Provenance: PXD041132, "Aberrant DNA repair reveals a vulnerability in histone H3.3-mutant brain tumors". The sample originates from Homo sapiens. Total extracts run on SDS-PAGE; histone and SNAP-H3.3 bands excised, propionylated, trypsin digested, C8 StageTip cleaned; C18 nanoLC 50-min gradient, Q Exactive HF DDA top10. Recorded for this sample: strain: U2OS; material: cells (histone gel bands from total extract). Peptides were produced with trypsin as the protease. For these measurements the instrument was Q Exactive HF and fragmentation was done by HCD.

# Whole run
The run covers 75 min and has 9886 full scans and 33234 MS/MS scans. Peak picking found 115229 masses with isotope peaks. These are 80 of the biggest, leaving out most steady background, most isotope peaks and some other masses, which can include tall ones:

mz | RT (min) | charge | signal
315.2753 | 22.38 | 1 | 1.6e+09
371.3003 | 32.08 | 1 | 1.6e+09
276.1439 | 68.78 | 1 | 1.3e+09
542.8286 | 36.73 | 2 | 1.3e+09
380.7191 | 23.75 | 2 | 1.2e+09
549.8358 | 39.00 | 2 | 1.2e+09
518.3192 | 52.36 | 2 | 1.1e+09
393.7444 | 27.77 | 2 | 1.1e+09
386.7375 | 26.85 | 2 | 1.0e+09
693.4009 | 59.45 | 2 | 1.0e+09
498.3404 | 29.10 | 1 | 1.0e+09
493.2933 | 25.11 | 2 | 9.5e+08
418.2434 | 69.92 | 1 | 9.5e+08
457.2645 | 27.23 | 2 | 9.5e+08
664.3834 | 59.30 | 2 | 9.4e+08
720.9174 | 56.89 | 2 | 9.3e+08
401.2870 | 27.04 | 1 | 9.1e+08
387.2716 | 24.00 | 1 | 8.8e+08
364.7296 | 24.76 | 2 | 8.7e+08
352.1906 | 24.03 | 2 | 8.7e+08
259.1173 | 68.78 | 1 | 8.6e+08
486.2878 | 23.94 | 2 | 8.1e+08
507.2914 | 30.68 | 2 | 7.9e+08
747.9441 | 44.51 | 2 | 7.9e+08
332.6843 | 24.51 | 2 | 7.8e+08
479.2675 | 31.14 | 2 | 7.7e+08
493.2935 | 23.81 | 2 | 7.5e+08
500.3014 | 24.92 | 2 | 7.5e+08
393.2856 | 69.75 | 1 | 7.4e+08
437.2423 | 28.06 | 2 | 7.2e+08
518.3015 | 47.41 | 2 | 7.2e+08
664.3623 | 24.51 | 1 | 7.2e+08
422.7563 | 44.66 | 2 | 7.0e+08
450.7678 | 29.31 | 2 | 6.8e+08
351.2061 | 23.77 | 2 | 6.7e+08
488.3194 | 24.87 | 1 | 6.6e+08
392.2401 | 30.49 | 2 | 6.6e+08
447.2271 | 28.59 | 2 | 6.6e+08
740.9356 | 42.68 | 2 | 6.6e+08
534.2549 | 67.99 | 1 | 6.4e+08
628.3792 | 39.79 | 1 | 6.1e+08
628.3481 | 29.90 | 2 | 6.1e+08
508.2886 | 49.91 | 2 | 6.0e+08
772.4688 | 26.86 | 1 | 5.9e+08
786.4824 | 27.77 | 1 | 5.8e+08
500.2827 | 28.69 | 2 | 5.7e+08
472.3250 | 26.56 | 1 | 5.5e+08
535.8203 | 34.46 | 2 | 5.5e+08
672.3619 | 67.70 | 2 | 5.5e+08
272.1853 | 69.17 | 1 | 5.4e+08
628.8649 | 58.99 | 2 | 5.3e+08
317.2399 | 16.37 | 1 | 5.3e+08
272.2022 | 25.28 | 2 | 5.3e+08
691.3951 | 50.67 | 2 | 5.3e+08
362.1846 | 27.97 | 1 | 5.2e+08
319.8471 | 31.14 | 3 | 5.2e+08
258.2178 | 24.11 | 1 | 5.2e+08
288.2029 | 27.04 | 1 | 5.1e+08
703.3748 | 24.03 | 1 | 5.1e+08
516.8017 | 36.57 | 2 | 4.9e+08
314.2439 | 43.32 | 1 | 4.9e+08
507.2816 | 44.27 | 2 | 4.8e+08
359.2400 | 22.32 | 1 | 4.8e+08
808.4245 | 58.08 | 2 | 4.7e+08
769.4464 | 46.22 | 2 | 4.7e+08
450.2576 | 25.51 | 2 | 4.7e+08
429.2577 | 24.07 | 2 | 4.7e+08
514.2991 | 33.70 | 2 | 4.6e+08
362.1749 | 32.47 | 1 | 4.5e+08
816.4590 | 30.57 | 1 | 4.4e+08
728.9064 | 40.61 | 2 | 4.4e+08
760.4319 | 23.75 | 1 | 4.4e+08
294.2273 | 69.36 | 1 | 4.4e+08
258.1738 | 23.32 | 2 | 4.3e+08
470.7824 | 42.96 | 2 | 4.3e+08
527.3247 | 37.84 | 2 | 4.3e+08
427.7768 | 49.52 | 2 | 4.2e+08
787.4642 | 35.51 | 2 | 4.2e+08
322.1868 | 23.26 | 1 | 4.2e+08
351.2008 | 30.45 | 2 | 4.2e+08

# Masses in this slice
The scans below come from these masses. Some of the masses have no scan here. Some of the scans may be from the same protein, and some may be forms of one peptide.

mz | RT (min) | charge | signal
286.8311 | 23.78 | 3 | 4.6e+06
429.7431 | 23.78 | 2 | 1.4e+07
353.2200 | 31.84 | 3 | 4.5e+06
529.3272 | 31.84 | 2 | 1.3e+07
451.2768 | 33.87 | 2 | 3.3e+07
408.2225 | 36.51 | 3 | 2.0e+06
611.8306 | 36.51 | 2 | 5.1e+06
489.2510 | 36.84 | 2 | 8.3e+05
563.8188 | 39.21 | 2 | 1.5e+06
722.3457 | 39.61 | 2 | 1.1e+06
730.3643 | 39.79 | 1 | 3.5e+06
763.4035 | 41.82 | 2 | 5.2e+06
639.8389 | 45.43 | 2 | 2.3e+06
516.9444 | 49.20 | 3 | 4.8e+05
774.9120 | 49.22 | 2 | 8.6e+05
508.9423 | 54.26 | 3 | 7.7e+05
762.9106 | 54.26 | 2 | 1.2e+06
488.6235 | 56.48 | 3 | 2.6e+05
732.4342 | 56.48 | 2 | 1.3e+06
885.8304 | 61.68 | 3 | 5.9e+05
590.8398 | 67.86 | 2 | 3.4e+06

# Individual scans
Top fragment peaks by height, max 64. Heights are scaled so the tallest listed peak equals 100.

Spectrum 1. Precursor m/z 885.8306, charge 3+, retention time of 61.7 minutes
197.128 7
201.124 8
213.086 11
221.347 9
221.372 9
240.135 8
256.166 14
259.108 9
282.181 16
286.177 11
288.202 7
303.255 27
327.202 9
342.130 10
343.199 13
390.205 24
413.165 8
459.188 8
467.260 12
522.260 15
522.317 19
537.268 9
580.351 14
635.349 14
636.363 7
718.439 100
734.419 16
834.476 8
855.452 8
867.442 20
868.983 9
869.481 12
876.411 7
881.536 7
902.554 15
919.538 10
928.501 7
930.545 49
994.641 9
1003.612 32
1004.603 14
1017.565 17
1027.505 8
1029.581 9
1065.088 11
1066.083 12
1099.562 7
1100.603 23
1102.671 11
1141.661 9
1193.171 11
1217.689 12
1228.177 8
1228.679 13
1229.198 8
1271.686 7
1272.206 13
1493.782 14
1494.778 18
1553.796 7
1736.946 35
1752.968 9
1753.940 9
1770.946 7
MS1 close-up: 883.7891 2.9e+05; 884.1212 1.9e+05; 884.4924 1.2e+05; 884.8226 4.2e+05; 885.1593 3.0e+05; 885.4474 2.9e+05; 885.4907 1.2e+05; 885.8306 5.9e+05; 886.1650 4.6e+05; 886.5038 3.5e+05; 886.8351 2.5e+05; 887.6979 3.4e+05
Best match: ISAK(prop)AALAHPFFQDVTK(prop)PVPHLR (confidence 90%)
Peak annotations:
ion	m/z
y2	288.202
y4	522.317
y6	718.439
y7	902.554
y8	1003.612
y9	1102.671
y10	1217.689
y14	1736.946
y14^2	868.983
y17^2	1029.581
y18^2	1065.088
y19^2	1100.603
y21^2	1228.177
y22^2	1271.686
b2	201.124
b9	919.538
b14	1553.796
b16	1753.940
y15-H2O^2	928.501
b6-H2O	580.351
int(AAL)	256.166
int(AK(prop)A)	327.202
int(SAK(prop))	343.199
y14^2+i	869.481
y21^2+i	1228.679

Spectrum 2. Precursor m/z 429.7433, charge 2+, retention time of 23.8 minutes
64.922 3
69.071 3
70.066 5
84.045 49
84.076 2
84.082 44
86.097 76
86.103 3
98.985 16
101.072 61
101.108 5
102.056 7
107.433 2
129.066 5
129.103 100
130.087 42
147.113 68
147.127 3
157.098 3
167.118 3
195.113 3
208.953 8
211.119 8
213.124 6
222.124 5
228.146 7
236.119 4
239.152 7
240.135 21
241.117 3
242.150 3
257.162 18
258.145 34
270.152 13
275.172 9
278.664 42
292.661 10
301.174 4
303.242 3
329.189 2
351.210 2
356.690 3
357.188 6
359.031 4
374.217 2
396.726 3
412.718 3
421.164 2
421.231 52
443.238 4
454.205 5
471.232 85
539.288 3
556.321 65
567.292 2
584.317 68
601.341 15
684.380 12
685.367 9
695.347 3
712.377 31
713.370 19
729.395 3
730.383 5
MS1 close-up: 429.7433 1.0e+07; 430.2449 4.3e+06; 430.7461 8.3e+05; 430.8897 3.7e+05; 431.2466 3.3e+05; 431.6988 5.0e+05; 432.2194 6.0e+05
Best match: ARENIQK (confidence 90%)
Peak annotations:
ion	m/z
y1	147.113
y2	275.172
b2	228.146
b3	357.188
b4	471.232
b4^2	236.119
b5	584.317
b5^2	292.661
b6	712.377
b6^2	356.690
y1-H2O	129.103
y1-NH3	130.087
y2-H2O	257.162
y2-NH3	258.145
b2-NH3	211.119
b4-NH3	454.205
b5-NH3	567.292
b6-NH3	695.347
a4	443.238
a5	556.321
a6	684.380
parent-NH3^2	421.231
int(IQ)	242.150
imm E-H2O	84.045
imm K-NH3	84.082
imm L/I	86.097
imm Q	101.072
imm K	101.108
imm E	102.056

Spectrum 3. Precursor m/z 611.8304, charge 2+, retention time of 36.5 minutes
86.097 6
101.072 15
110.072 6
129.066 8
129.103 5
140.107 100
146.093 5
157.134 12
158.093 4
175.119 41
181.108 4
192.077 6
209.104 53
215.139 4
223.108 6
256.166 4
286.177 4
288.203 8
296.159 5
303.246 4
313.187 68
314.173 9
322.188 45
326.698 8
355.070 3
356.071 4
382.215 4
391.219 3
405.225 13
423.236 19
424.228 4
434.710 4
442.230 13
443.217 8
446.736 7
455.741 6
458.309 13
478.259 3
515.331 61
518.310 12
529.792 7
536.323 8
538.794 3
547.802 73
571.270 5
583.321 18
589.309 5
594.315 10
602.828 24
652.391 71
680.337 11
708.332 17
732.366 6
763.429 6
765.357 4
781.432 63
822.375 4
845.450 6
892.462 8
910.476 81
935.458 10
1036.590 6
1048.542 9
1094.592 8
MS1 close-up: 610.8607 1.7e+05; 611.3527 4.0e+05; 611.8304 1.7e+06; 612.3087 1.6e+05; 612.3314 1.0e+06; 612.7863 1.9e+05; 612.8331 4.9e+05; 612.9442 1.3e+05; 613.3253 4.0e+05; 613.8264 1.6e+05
Best match: GAK(prop)EEHGGLIR (confidence 90%)
Peak annotations:
ion	m/z
y1	175.119
y2	288.203
y4	458.309
y5	515.331
y6	652.391
y6^2	326.698
y7	781.432
y7^2	391.219
y8	910.476
y8^2	455.741
y9	1094.592
y9^2	547.802
y10^2	583.321
b2	129.066
b3	313.187
b4	442.230
b5	571.270
b6	708.332
b7	765.357
b8	822.375
b9	935.458
b10	1048.542
y1-NH3	158.093
y7-H2O	763.429
y7-H2O^2	382.215
y8-H2O	892.462
y8-H2O^2	446.736
y9-H2O^2	538.794
b3-NH3	296.159
a2	101.072
a6	680.337
parent-H2O^2	602.828
int(AK(prop))	256.166
int(K(prop)E-CO)	286.177
int(K(prop)E)	314.173
int(K(prop)EE)	443.217
imm L/I	86.097
imm H	110.072

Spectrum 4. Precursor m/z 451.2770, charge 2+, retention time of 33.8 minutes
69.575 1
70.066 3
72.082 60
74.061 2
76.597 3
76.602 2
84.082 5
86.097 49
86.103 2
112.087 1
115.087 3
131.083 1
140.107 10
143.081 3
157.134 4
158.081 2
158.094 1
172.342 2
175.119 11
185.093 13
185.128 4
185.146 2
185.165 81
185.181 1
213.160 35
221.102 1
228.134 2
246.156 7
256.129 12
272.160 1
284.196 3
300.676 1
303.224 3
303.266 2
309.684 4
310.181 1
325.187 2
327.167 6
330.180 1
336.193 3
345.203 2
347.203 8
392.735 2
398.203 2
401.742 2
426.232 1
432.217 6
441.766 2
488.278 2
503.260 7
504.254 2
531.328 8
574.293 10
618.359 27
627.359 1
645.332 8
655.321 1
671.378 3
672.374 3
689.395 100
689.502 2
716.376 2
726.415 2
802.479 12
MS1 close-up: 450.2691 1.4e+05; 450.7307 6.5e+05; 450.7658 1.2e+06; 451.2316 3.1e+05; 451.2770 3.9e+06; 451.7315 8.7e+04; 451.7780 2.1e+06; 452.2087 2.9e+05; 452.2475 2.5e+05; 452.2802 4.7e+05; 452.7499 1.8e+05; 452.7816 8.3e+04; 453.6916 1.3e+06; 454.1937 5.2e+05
Best match: VLASK(prop)TAR (confidence 90%)
Peak annotations:
ion	m/z
y1	175.119
y2	246.156
y3	347.203
y4	531.328
y5	618.359
y5^2	309.684
y6	689.395
y6^2	345.203
y7	802.479
y7^2	401.742
b2	213.160
b3	284.196
y1-NH3	158.094
y3-NH3	330.180
y5-H2O^2	300.676
y6-H2O	671.378
y6-NH3	672.374
y6-H2O^2	336.193
y7-H2O^2	392.735
a2	185.165
int(LA-CO)	157.134
int(LA)	185.128
int(SK(prop))	272.160
imm V	72.082
imm T	74.061
imm L/I	86.097
imm R-NH3	112.087

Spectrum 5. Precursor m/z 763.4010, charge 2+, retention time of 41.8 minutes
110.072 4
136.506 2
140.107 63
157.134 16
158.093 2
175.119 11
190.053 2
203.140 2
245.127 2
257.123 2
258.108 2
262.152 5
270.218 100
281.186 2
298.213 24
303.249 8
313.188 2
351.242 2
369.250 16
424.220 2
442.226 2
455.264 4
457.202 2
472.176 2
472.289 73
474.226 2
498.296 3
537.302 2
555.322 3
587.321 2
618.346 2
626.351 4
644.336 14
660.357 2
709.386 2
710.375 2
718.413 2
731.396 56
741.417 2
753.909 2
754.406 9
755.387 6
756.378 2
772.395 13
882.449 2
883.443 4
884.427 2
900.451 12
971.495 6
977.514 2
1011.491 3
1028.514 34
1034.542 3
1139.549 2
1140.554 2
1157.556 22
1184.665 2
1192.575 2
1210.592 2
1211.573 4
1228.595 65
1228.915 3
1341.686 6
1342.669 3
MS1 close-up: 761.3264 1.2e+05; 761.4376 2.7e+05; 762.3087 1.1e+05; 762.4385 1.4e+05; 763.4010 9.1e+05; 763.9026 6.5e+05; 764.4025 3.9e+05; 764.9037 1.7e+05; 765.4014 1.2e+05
Best match: K(prop)IAEGAQQGDPLSR (confidence 85%)
Peak annotations:
ion	m/z
y1	175.119
y2	262.152
y4	472.289
y5	587.321
y6	644.336
y7	772.395
y8	900.451
y9	971.495
y10	1028.514
y11	1157.556
y12	1228.595
y13	1341.686
b2	298.213
b3	369.250
b4	498.296
b5	555.322
b6	626.351
b7	754.406
y1-NH3	158.093
y2-NH3	245.127
y4-NH3	455.264
y8-H2O	882.449
y10-NH3	1011.491
y11-H2O	1139.549
y12-H2O	1210.592
y12-NH3	1211.573
b2-NH3	281.186
b3-H2O	351.242
b5-H2O	537.302
a1	157.134
a2	270.218
int(QQ)	257.123
int(AEG)	258.108
y11-H2O+i	1140.554

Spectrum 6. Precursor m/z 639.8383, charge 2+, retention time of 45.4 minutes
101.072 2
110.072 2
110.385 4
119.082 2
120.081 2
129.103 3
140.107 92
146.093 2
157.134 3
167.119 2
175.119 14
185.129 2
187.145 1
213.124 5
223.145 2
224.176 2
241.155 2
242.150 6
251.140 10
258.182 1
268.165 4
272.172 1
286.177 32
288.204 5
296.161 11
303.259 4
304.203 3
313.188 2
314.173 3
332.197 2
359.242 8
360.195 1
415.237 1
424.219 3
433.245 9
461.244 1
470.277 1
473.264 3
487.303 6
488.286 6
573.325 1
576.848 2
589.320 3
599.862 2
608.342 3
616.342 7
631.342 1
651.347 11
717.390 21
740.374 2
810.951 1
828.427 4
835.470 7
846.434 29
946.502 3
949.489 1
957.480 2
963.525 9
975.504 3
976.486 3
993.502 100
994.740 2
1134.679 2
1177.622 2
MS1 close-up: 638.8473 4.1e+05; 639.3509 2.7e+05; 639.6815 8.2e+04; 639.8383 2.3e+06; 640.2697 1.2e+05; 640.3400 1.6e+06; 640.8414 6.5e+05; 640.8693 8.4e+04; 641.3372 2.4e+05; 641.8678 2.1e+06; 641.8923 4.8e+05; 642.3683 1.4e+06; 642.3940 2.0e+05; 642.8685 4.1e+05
Best match: TK(prop)FETEQALR (confidence 90%)
Peak annotations:
ion	m/z
y1	175.119
y2	288.204
y3	359.242
y4	487.303
y5	616.342
y6	717.390
y7	846.434
y8	993.502
y9	1177.622
y9^2	589.320
b2	286.177
b3	433.245
y4-NH3	470.277
y7-H2O	828.427
b2-H2O	268.165
b3-H2O	415.237
a2	258.182
int(AL-CO)	157.134
int(AL)	185.129
int(K(prop)F-CO)	304.203
int(QAL)	313.188
int(K(prop)F)	332.197
int(K(prop)FE)	461.244
imm Q	101.072
imm F	120.081

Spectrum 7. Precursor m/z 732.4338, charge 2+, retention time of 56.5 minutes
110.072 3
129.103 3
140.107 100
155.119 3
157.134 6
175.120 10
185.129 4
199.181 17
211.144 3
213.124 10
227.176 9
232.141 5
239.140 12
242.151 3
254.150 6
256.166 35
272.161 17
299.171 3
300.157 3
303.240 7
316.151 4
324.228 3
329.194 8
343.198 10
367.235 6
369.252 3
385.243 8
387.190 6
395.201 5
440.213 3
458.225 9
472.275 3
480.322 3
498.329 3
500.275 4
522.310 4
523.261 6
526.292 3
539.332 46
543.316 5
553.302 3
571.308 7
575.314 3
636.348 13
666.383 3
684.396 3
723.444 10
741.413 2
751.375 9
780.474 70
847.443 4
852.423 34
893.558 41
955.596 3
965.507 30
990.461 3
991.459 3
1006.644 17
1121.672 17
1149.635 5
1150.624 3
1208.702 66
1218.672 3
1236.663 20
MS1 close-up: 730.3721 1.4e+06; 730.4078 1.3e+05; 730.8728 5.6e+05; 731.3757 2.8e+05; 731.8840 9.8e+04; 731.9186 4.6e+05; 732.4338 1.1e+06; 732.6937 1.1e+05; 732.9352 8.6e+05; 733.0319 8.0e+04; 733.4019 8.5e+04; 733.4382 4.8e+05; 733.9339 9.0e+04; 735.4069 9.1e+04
Best match: AK(prop)SDLLGK(prop)PLGPR (confidence 90%)
Peak annotations:
ion	m/z
y1	175.120
y3	329.194
y5	539.332
y7	780.474
y8	893.558
y9	1006.644
y10	1121.672
y11	1208.702
b2	256.166
b3	343.198
b4	458.225
b5	571.308
b6	684.396
b7	741.413
y5-NH3	522.310
b2-NH3	239.140
b4-H2O	440.213
b5-H2O	553.302
b6-H2O	666.383
a5	543.316
int(LL-CO)	199.181
int(PL)	211.144
int(LL)	227.176
int(GK(prop))	242.151
int(K(prop)S-H2O)	254.150
int(K(prop)S)	272.161
int(SDL)	316.151
int(K(prop)SD)	387.190
int(K(prop)SDL)	500.275

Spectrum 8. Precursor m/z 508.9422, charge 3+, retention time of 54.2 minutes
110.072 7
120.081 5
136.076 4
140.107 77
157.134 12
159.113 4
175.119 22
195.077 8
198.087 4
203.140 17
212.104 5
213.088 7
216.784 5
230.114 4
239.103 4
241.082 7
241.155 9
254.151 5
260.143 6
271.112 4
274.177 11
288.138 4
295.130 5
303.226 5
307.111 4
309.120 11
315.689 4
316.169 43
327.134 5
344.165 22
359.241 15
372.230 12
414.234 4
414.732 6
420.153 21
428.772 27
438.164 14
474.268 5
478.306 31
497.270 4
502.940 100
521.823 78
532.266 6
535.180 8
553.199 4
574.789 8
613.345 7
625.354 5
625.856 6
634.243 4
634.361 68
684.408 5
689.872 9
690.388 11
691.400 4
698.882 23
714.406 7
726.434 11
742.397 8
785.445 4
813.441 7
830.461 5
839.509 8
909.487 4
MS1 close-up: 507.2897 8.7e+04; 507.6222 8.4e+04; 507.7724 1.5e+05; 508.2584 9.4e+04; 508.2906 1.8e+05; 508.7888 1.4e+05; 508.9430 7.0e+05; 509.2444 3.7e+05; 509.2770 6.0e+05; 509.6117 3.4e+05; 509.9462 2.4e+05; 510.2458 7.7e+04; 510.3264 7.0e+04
Best match: (pyro)-QENGASVILRDIAR (confidence 99%)
Peak annotations:
ion	m/z
y1	175.119
y3	359.241
y4	474.268
y5^2	315.689
y6^2	372.230
y7^2	428.772
y8^2	478.306
y9^2	521.823
b2	241.082
y5-NH3	613.345
y6-NH3	726.434
y7-NH3	839.509
y12-NH3^2	634.361
y13-NH3^2	698.882
b11-H2O^2	574.789
a2	213.088
parent-H2O^3	502.940

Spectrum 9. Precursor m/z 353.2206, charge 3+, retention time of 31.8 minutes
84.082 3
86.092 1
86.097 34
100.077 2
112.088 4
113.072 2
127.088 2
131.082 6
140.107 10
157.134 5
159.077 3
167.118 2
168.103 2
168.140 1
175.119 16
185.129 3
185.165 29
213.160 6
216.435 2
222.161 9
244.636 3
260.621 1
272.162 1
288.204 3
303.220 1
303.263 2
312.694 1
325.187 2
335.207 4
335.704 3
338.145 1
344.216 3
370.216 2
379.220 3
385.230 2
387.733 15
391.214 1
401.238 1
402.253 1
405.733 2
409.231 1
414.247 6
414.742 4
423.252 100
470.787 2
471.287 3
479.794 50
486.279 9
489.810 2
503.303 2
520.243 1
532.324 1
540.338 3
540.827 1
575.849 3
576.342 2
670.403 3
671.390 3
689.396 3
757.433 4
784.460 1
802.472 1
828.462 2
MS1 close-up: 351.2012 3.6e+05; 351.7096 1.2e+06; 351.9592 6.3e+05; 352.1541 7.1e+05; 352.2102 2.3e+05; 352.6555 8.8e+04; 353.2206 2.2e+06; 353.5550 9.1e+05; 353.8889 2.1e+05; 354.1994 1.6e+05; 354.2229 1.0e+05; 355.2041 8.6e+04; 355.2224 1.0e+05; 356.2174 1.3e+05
Against scan 4, this peptide measures about 156.10 Da heavier. Recurring here: that scan's b2 and y1. Moved by the same mass, divided by the ion's charge: that scan's y3 to 503.303 (y4 here), y5^2 to 387.733 (y6^2 here), y6^2 to 423.252 (y7^2 here), y7^2 to 479.794 (y8^2 here).
Best match: VLASK(prop)TARR (confidence 90%)
Peak annotations:
ion	m/z
y1	175.119
y4	503.303
y5^2	344.216
y6^2	387.733
y7^2	423.252
y8^2	479.794
b2	213.160
y3-NH3	385.230
y4-NH3	486.279
y5-NH3	670.403
y5-NH3^2	335.704
y6-NH3	757.433
y6-NH3^2	379.220
y7-H2O^2	414.247
y7-NH3^2	414.742
y8-H2O^2	470.787
a2	185.165
int(AS-CO)	131.082
int(LA-CO)	157.134
int(AS)	159.077
int(LA)	185.129
int(SK(prop))	272.162
imm L/I	86.097
imm R-NH3	112.088

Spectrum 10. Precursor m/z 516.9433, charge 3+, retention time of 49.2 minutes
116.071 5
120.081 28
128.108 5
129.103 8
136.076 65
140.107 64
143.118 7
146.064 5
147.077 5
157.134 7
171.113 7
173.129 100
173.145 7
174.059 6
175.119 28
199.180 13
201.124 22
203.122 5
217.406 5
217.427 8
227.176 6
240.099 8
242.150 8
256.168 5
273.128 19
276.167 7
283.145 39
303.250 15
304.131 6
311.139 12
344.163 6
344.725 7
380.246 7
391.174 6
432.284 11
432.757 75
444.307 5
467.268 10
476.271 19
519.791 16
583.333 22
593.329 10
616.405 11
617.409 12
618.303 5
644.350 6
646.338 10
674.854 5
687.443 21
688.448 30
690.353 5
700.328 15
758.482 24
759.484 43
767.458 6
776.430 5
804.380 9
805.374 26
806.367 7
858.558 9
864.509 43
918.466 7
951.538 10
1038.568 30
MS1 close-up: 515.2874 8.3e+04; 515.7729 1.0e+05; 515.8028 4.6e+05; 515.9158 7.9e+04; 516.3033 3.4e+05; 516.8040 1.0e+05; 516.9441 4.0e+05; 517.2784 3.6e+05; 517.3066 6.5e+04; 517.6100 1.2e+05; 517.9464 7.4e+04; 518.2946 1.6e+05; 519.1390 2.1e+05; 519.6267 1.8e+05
Best match: SIYFSSPK(prop)GHLTR (confidence 90%)
Peak annotations:
ion	m/z
y1	175.119
y2	276.167
y5	583.333
y6	767.458
y7	864.509
y7^2	432.757
y8	951.538
y8^2	476.271
y9	1038.568
y9^2	519.791
y10^2	593.329
y11^2	674.854
b2	201.124
y8-H2O^2	467.268
a2	173.129
int(K(prop)G)	242.150
int(YF-CO)	283.145
int(YF)	311.139
imm F	120.081
imm Y	136.076

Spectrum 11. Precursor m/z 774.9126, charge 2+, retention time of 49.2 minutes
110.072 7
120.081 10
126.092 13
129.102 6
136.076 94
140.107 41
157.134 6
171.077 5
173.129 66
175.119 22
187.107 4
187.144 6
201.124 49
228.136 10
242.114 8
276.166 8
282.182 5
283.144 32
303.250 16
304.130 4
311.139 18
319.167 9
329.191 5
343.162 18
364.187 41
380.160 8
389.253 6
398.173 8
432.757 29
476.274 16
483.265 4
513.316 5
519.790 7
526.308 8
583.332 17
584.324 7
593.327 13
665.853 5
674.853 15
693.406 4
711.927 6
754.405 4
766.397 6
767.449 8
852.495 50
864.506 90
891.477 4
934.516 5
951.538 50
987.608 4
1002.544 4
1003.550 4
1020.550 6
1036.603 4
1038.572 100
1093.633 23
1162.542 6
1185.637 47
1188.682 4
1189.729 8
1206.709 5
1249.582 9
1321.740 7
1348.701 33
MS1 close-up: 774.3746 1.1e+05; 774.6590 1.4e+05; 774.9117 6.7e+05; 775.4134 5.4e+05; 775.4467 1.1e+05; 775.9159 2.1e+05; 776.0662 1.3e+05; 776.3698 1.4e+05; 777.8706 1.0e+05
Same neutral mass as scan 10, at another charge and at about the same time. The peaks in common include that scan's y7, y7^2, y8, y8^2, y9, y9^2, y10^2 and y11^2.
Best match: SIYFSSPK(prop)GHLTR (confidence 90%)
Peak annotations:
ion	m/z
y1	175.119
y2	276.166
y3	389.253
y4	526.308
y5	583.332
y6	767.449
y7	864.506
y7^2	432.757
y8	951.538
y8^2	476.274
y9	1038.572
y9^2	519.790
y10	1185.637
y10^2	593.327
y11	1348.701
y11^2	674.853
b2	201.124
b3	364.187
y8-NH3	934.516
y9-H2O	1020.550
y10-H2O^2	584.324
y11-H2O^2	665.853
a2	173.129
parent-NH3^2	766.397
int(PK(prop))	282.182
int(YF-CO)	283.144
int(YF)	311.139
int(YFS-H2O)	380.160
int(YFS)	398.173
imm H	110.072
imm F	120.081
imm Y	136.076

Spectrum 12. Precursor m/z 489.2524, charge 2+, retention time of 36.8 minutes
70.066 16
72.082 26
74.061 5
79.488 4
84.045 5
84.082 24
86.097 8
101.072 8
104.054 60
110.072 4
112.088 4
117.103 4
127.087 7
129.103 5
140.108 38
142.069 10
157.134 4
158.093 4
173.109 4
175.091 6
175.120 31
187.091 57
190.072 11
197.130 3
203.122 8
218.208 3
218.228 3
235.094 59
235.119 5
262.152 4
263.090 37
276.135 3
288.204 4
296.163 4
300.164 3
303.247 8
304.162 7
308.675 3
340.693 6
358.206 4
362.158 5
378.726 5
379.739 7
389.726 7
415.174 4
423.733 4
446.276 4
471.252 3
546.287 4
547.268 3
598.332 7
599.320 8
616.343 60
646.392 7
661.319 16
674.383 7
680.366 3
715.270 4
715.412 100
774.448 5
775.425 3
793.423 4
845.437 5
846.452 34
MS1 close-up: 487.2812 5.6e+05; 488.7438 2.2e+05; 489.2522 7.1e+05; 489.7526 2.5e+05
Best match: MMVQK(prop)ER (confidence 90%)
Peak annotations:
ion	m/z
y1	175.120
y2	304.162
y4	616.343
y4^2	308.675
y5	715.412
y5^2	358.206
y6	846.452
y6^2	423.733
b2	263.090
b3	362.158
y1-NH3	158.093
y3-NH3	471.252
y4-H2O	598.332
y4-NH3	599.320
y4-NH3^2	300.164
a2	235.094
imm V	72.082
imm E-H2O	84.045
imm Q	101.072
imm M	104.054
imm R-NH3	112.088

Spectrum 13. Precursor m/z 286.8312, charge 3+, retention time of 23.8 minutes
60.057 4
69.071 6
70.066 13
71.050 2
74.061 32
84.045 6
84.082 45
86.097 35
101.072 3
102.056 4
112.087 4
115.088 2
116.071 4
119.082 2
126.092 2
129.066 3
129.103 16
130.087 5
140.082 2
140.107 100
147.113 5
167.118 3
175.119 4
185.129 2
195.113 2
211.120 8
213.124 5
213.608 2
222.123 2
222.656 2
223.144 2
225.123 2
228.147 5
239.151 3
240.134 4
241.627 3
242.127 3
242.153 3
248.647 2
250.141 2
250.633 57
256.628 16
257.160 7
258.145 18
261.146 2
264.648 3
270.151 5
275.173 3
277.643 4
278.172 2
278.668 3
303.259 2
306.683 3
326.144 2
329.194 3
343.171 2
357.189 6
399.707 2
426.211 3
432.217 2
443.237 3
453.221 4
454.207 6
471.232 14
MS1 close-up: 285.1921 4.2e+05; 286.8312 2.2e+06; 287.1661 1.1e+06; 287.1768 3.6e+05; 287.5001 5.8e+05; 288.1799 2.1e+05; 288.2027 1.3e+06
The same neutral mass as scan 2, at another charge and at about the same time. Recurring here: scan 2's b2, b3, b4, y1 and y2.
Best match: ARENIQK (confidence 98%)
Peak annotations:
ion	m/z
y1	147.113
y1^2	74.061
y2	275.173
b2	228.147
b3	357.189
b4	471.232
y1-H2O	129.103
y1-NH3	130.087
y2-H2O	257.160
y2-NH3	258.145
b2-NH3	211.120
b4-H2O	453.221
b4-NH3	454.207
a3	329.194
a4	443.237
imm E-H2O	84.045
imm K-NH3	84.082
imm L/I	86.097
imm Q	101.072
imm E	102.056
imm R-NH3	112.087

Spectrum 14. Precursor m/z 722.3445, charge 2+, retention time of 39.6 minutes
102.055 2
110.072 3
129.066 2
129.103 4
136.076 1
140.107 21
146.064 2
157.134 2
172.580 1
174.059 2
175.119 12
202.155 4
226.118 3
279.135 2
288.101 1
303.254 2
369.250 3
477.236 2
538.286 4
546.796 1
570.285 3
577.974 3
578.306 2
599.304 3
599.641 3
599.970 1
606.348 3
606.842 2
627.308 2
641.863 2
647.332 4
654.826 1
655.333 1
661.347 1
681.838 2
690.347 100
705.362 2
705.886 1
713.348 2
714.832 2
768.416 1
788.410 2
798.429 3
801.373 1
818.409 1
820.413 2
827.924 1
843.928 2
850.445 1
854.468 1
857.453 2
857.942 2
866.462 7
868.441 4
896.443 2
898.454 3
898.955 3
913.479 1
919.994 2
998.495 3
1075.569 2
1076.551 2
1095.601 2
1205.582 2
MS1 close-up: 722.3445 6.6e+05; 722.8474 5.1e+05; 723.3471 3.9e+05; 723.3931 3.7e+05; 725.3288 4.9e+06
Best match: (ac)-MNPQIRNPM(ox)ER (confidence 90%)
Peak annotations:
ion	m/z
y1	175.119
b1	174.059
b2	288.101
b7	896.443
y6-NH3	801.373
y7-H2O	913.479
y9-NH3^2	570.285
y10-NH3^2	627.308
b10-CH4SO	1205.582
a1	146.064
parent-CH4SO^2	690.347
parent-H2O^2	713.348
imm E	102.055

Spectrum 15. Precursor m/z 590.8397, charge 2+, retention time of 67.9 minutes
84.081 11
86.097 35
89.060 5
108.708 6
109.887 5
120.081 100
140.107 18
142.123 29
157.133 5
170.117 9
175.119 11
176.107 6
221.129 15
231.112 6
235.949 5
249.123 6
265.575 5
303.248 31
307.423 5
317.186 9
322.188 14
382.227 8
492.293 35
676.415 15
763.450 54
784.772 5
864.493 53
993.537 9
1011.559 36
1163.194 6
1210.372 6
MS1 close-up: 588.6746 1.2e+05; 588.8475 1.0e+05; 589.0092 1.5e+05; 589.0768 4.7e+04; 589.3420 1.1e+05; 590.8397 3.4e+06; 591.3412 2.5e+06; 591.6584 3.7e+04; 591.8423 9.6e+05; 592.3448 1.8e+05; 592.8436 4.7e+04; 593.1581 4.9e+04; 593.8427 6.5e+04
Best match: no peptide assigned

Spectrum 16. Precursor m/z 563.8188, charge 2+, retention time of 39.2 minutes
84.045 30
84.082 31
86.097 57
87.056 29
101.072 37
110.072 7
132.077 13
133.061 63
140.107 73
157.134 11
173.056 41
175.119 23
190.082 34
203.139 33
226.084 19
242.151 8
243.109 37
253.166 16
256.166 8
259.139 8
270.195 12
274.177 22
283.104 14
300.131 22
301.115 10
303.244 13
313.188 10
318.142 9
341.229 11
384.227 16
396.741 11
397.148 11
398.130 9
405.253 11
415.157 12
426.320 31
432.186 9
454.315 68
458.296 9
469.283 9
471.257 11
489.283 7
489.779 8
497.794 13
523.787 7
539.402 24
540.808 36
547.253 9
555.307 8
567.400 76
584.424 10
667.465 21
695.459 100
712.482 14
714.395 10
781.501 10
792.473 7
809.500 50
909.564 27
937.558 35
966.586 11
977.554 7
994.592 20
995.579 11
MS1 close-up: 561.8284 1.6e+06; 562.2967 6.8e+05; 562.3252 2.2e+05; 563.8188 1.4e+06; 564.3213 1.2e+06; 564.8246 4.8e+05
Best match: LRAILQNQGN (confidence 99%)
Peak annotations:
ion	m/z
y1	133.061
y2	190.082
y3	318.142
y4	432.186
b2	270.195
b3	341.229
b4	454.315
b5	567.400
b6	695.459
b7	809.500
b7^2	405.253
b8	937.558
b8^2	469.283
b9	994.592
b9^2	497.794
y2-NH3	173.056
y3-H2O	300.131
y3-NH3	301.115
y4-NH3	415.157
b2-NH3	253.166
b7-NH3	792.473
b7-NH3^2	396.741
b9-NH3	977.554
b9-NH3^2	489.283
a4	426.320
a5	539.402
a6	667.465
a7	781.501
a8	909.564
a9	966.586
parent-NH3^2	555.307
int(LQ)	242.151
int(QN)	243.109
imm Q-NH3	84.045
imm L/I	86.097
imm N	87.056
imm Q	101.072

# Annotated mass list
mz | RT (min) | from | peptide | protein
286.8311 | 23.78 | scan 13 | ARENIQK | EEF1D
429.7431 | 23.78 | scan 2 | ARENIQK | EEF1D
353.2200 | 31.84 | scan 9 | VLASK(prop)TARR | RRM2
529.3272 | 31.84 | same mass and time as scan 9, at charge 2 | VLASK(prop)TARR | RRM2
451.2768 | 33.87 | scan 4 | VLASK(prop)TAR | RRM2
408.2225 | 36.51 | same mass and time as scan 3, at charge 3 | GAK(prop)EEHGGLIR | U2AF2
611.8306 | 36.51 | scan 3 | GAK(prop)EEHGGLIR | U2AF2
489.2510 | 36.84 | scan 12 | MMVQK(prop)ER | CAD
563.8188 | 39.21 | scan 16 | LRAILQNQGN | APOBEC3B (or a close relative)
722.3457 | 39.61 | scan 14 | (ac)-MNPQIRNPM(ox)ER | APOBEC3B (or a close relative)
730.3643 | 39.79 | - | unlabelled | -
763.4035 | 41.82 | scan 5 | K(prop)IAEGAQQGDPLSR | NAGK
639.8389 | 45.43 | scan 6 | TK(prop)FETEQALR | KRT17 (or a close relative), a contaminant
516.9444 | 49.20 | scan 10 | SIYFSSPK(prop)GHLTR | MPG
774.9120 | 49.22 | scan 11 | SIYFSSPK(prop)GHLTR | MPG
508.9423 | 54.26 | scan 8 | (pyro)-QENGASVILRDIAR | EEF1D
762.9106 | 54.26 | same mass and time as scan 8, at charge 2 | (pyro)-QENGASVILRDIAR | EEF1D
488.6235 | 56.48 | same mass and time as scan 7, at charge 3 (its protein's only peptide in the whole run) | AK(prop)SDLLGK(prop)PLGPR | RAVER1 (rests on one peptide)
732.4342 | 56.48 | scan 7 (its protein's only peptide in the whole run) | AK(prop)SDLLGK(prop)PLGPR | RAVER1 (rests on one peptide)
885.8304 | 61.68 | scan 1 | ISAK(prop)AALAHPFFQDVTK(prop)PVPHLR | CDK2
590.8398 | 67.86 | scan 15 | unlabelled | -

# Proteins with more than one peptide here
- Scans 2, 8 and 13: 2 peptides of Elongation factor 1-delta (EEF1D, P29692). These scans cover residues 39-59 of its 281 residues.
- Scans 4 and 9: 2 peptides of Ribonucleoside-diphosphate reductase subunit M2 (RRM2, P31350). These scans cover residues 42-50 of its 389 residues.
- Scans 14 and 16: 2 peptides of DNA dC->dU-editing enzyme APOBEC-3B (APOBEC3B, Q9UH17). These scans cover residues 1-11 and 373-382 of its 382 residues. Each could also come from a close relative.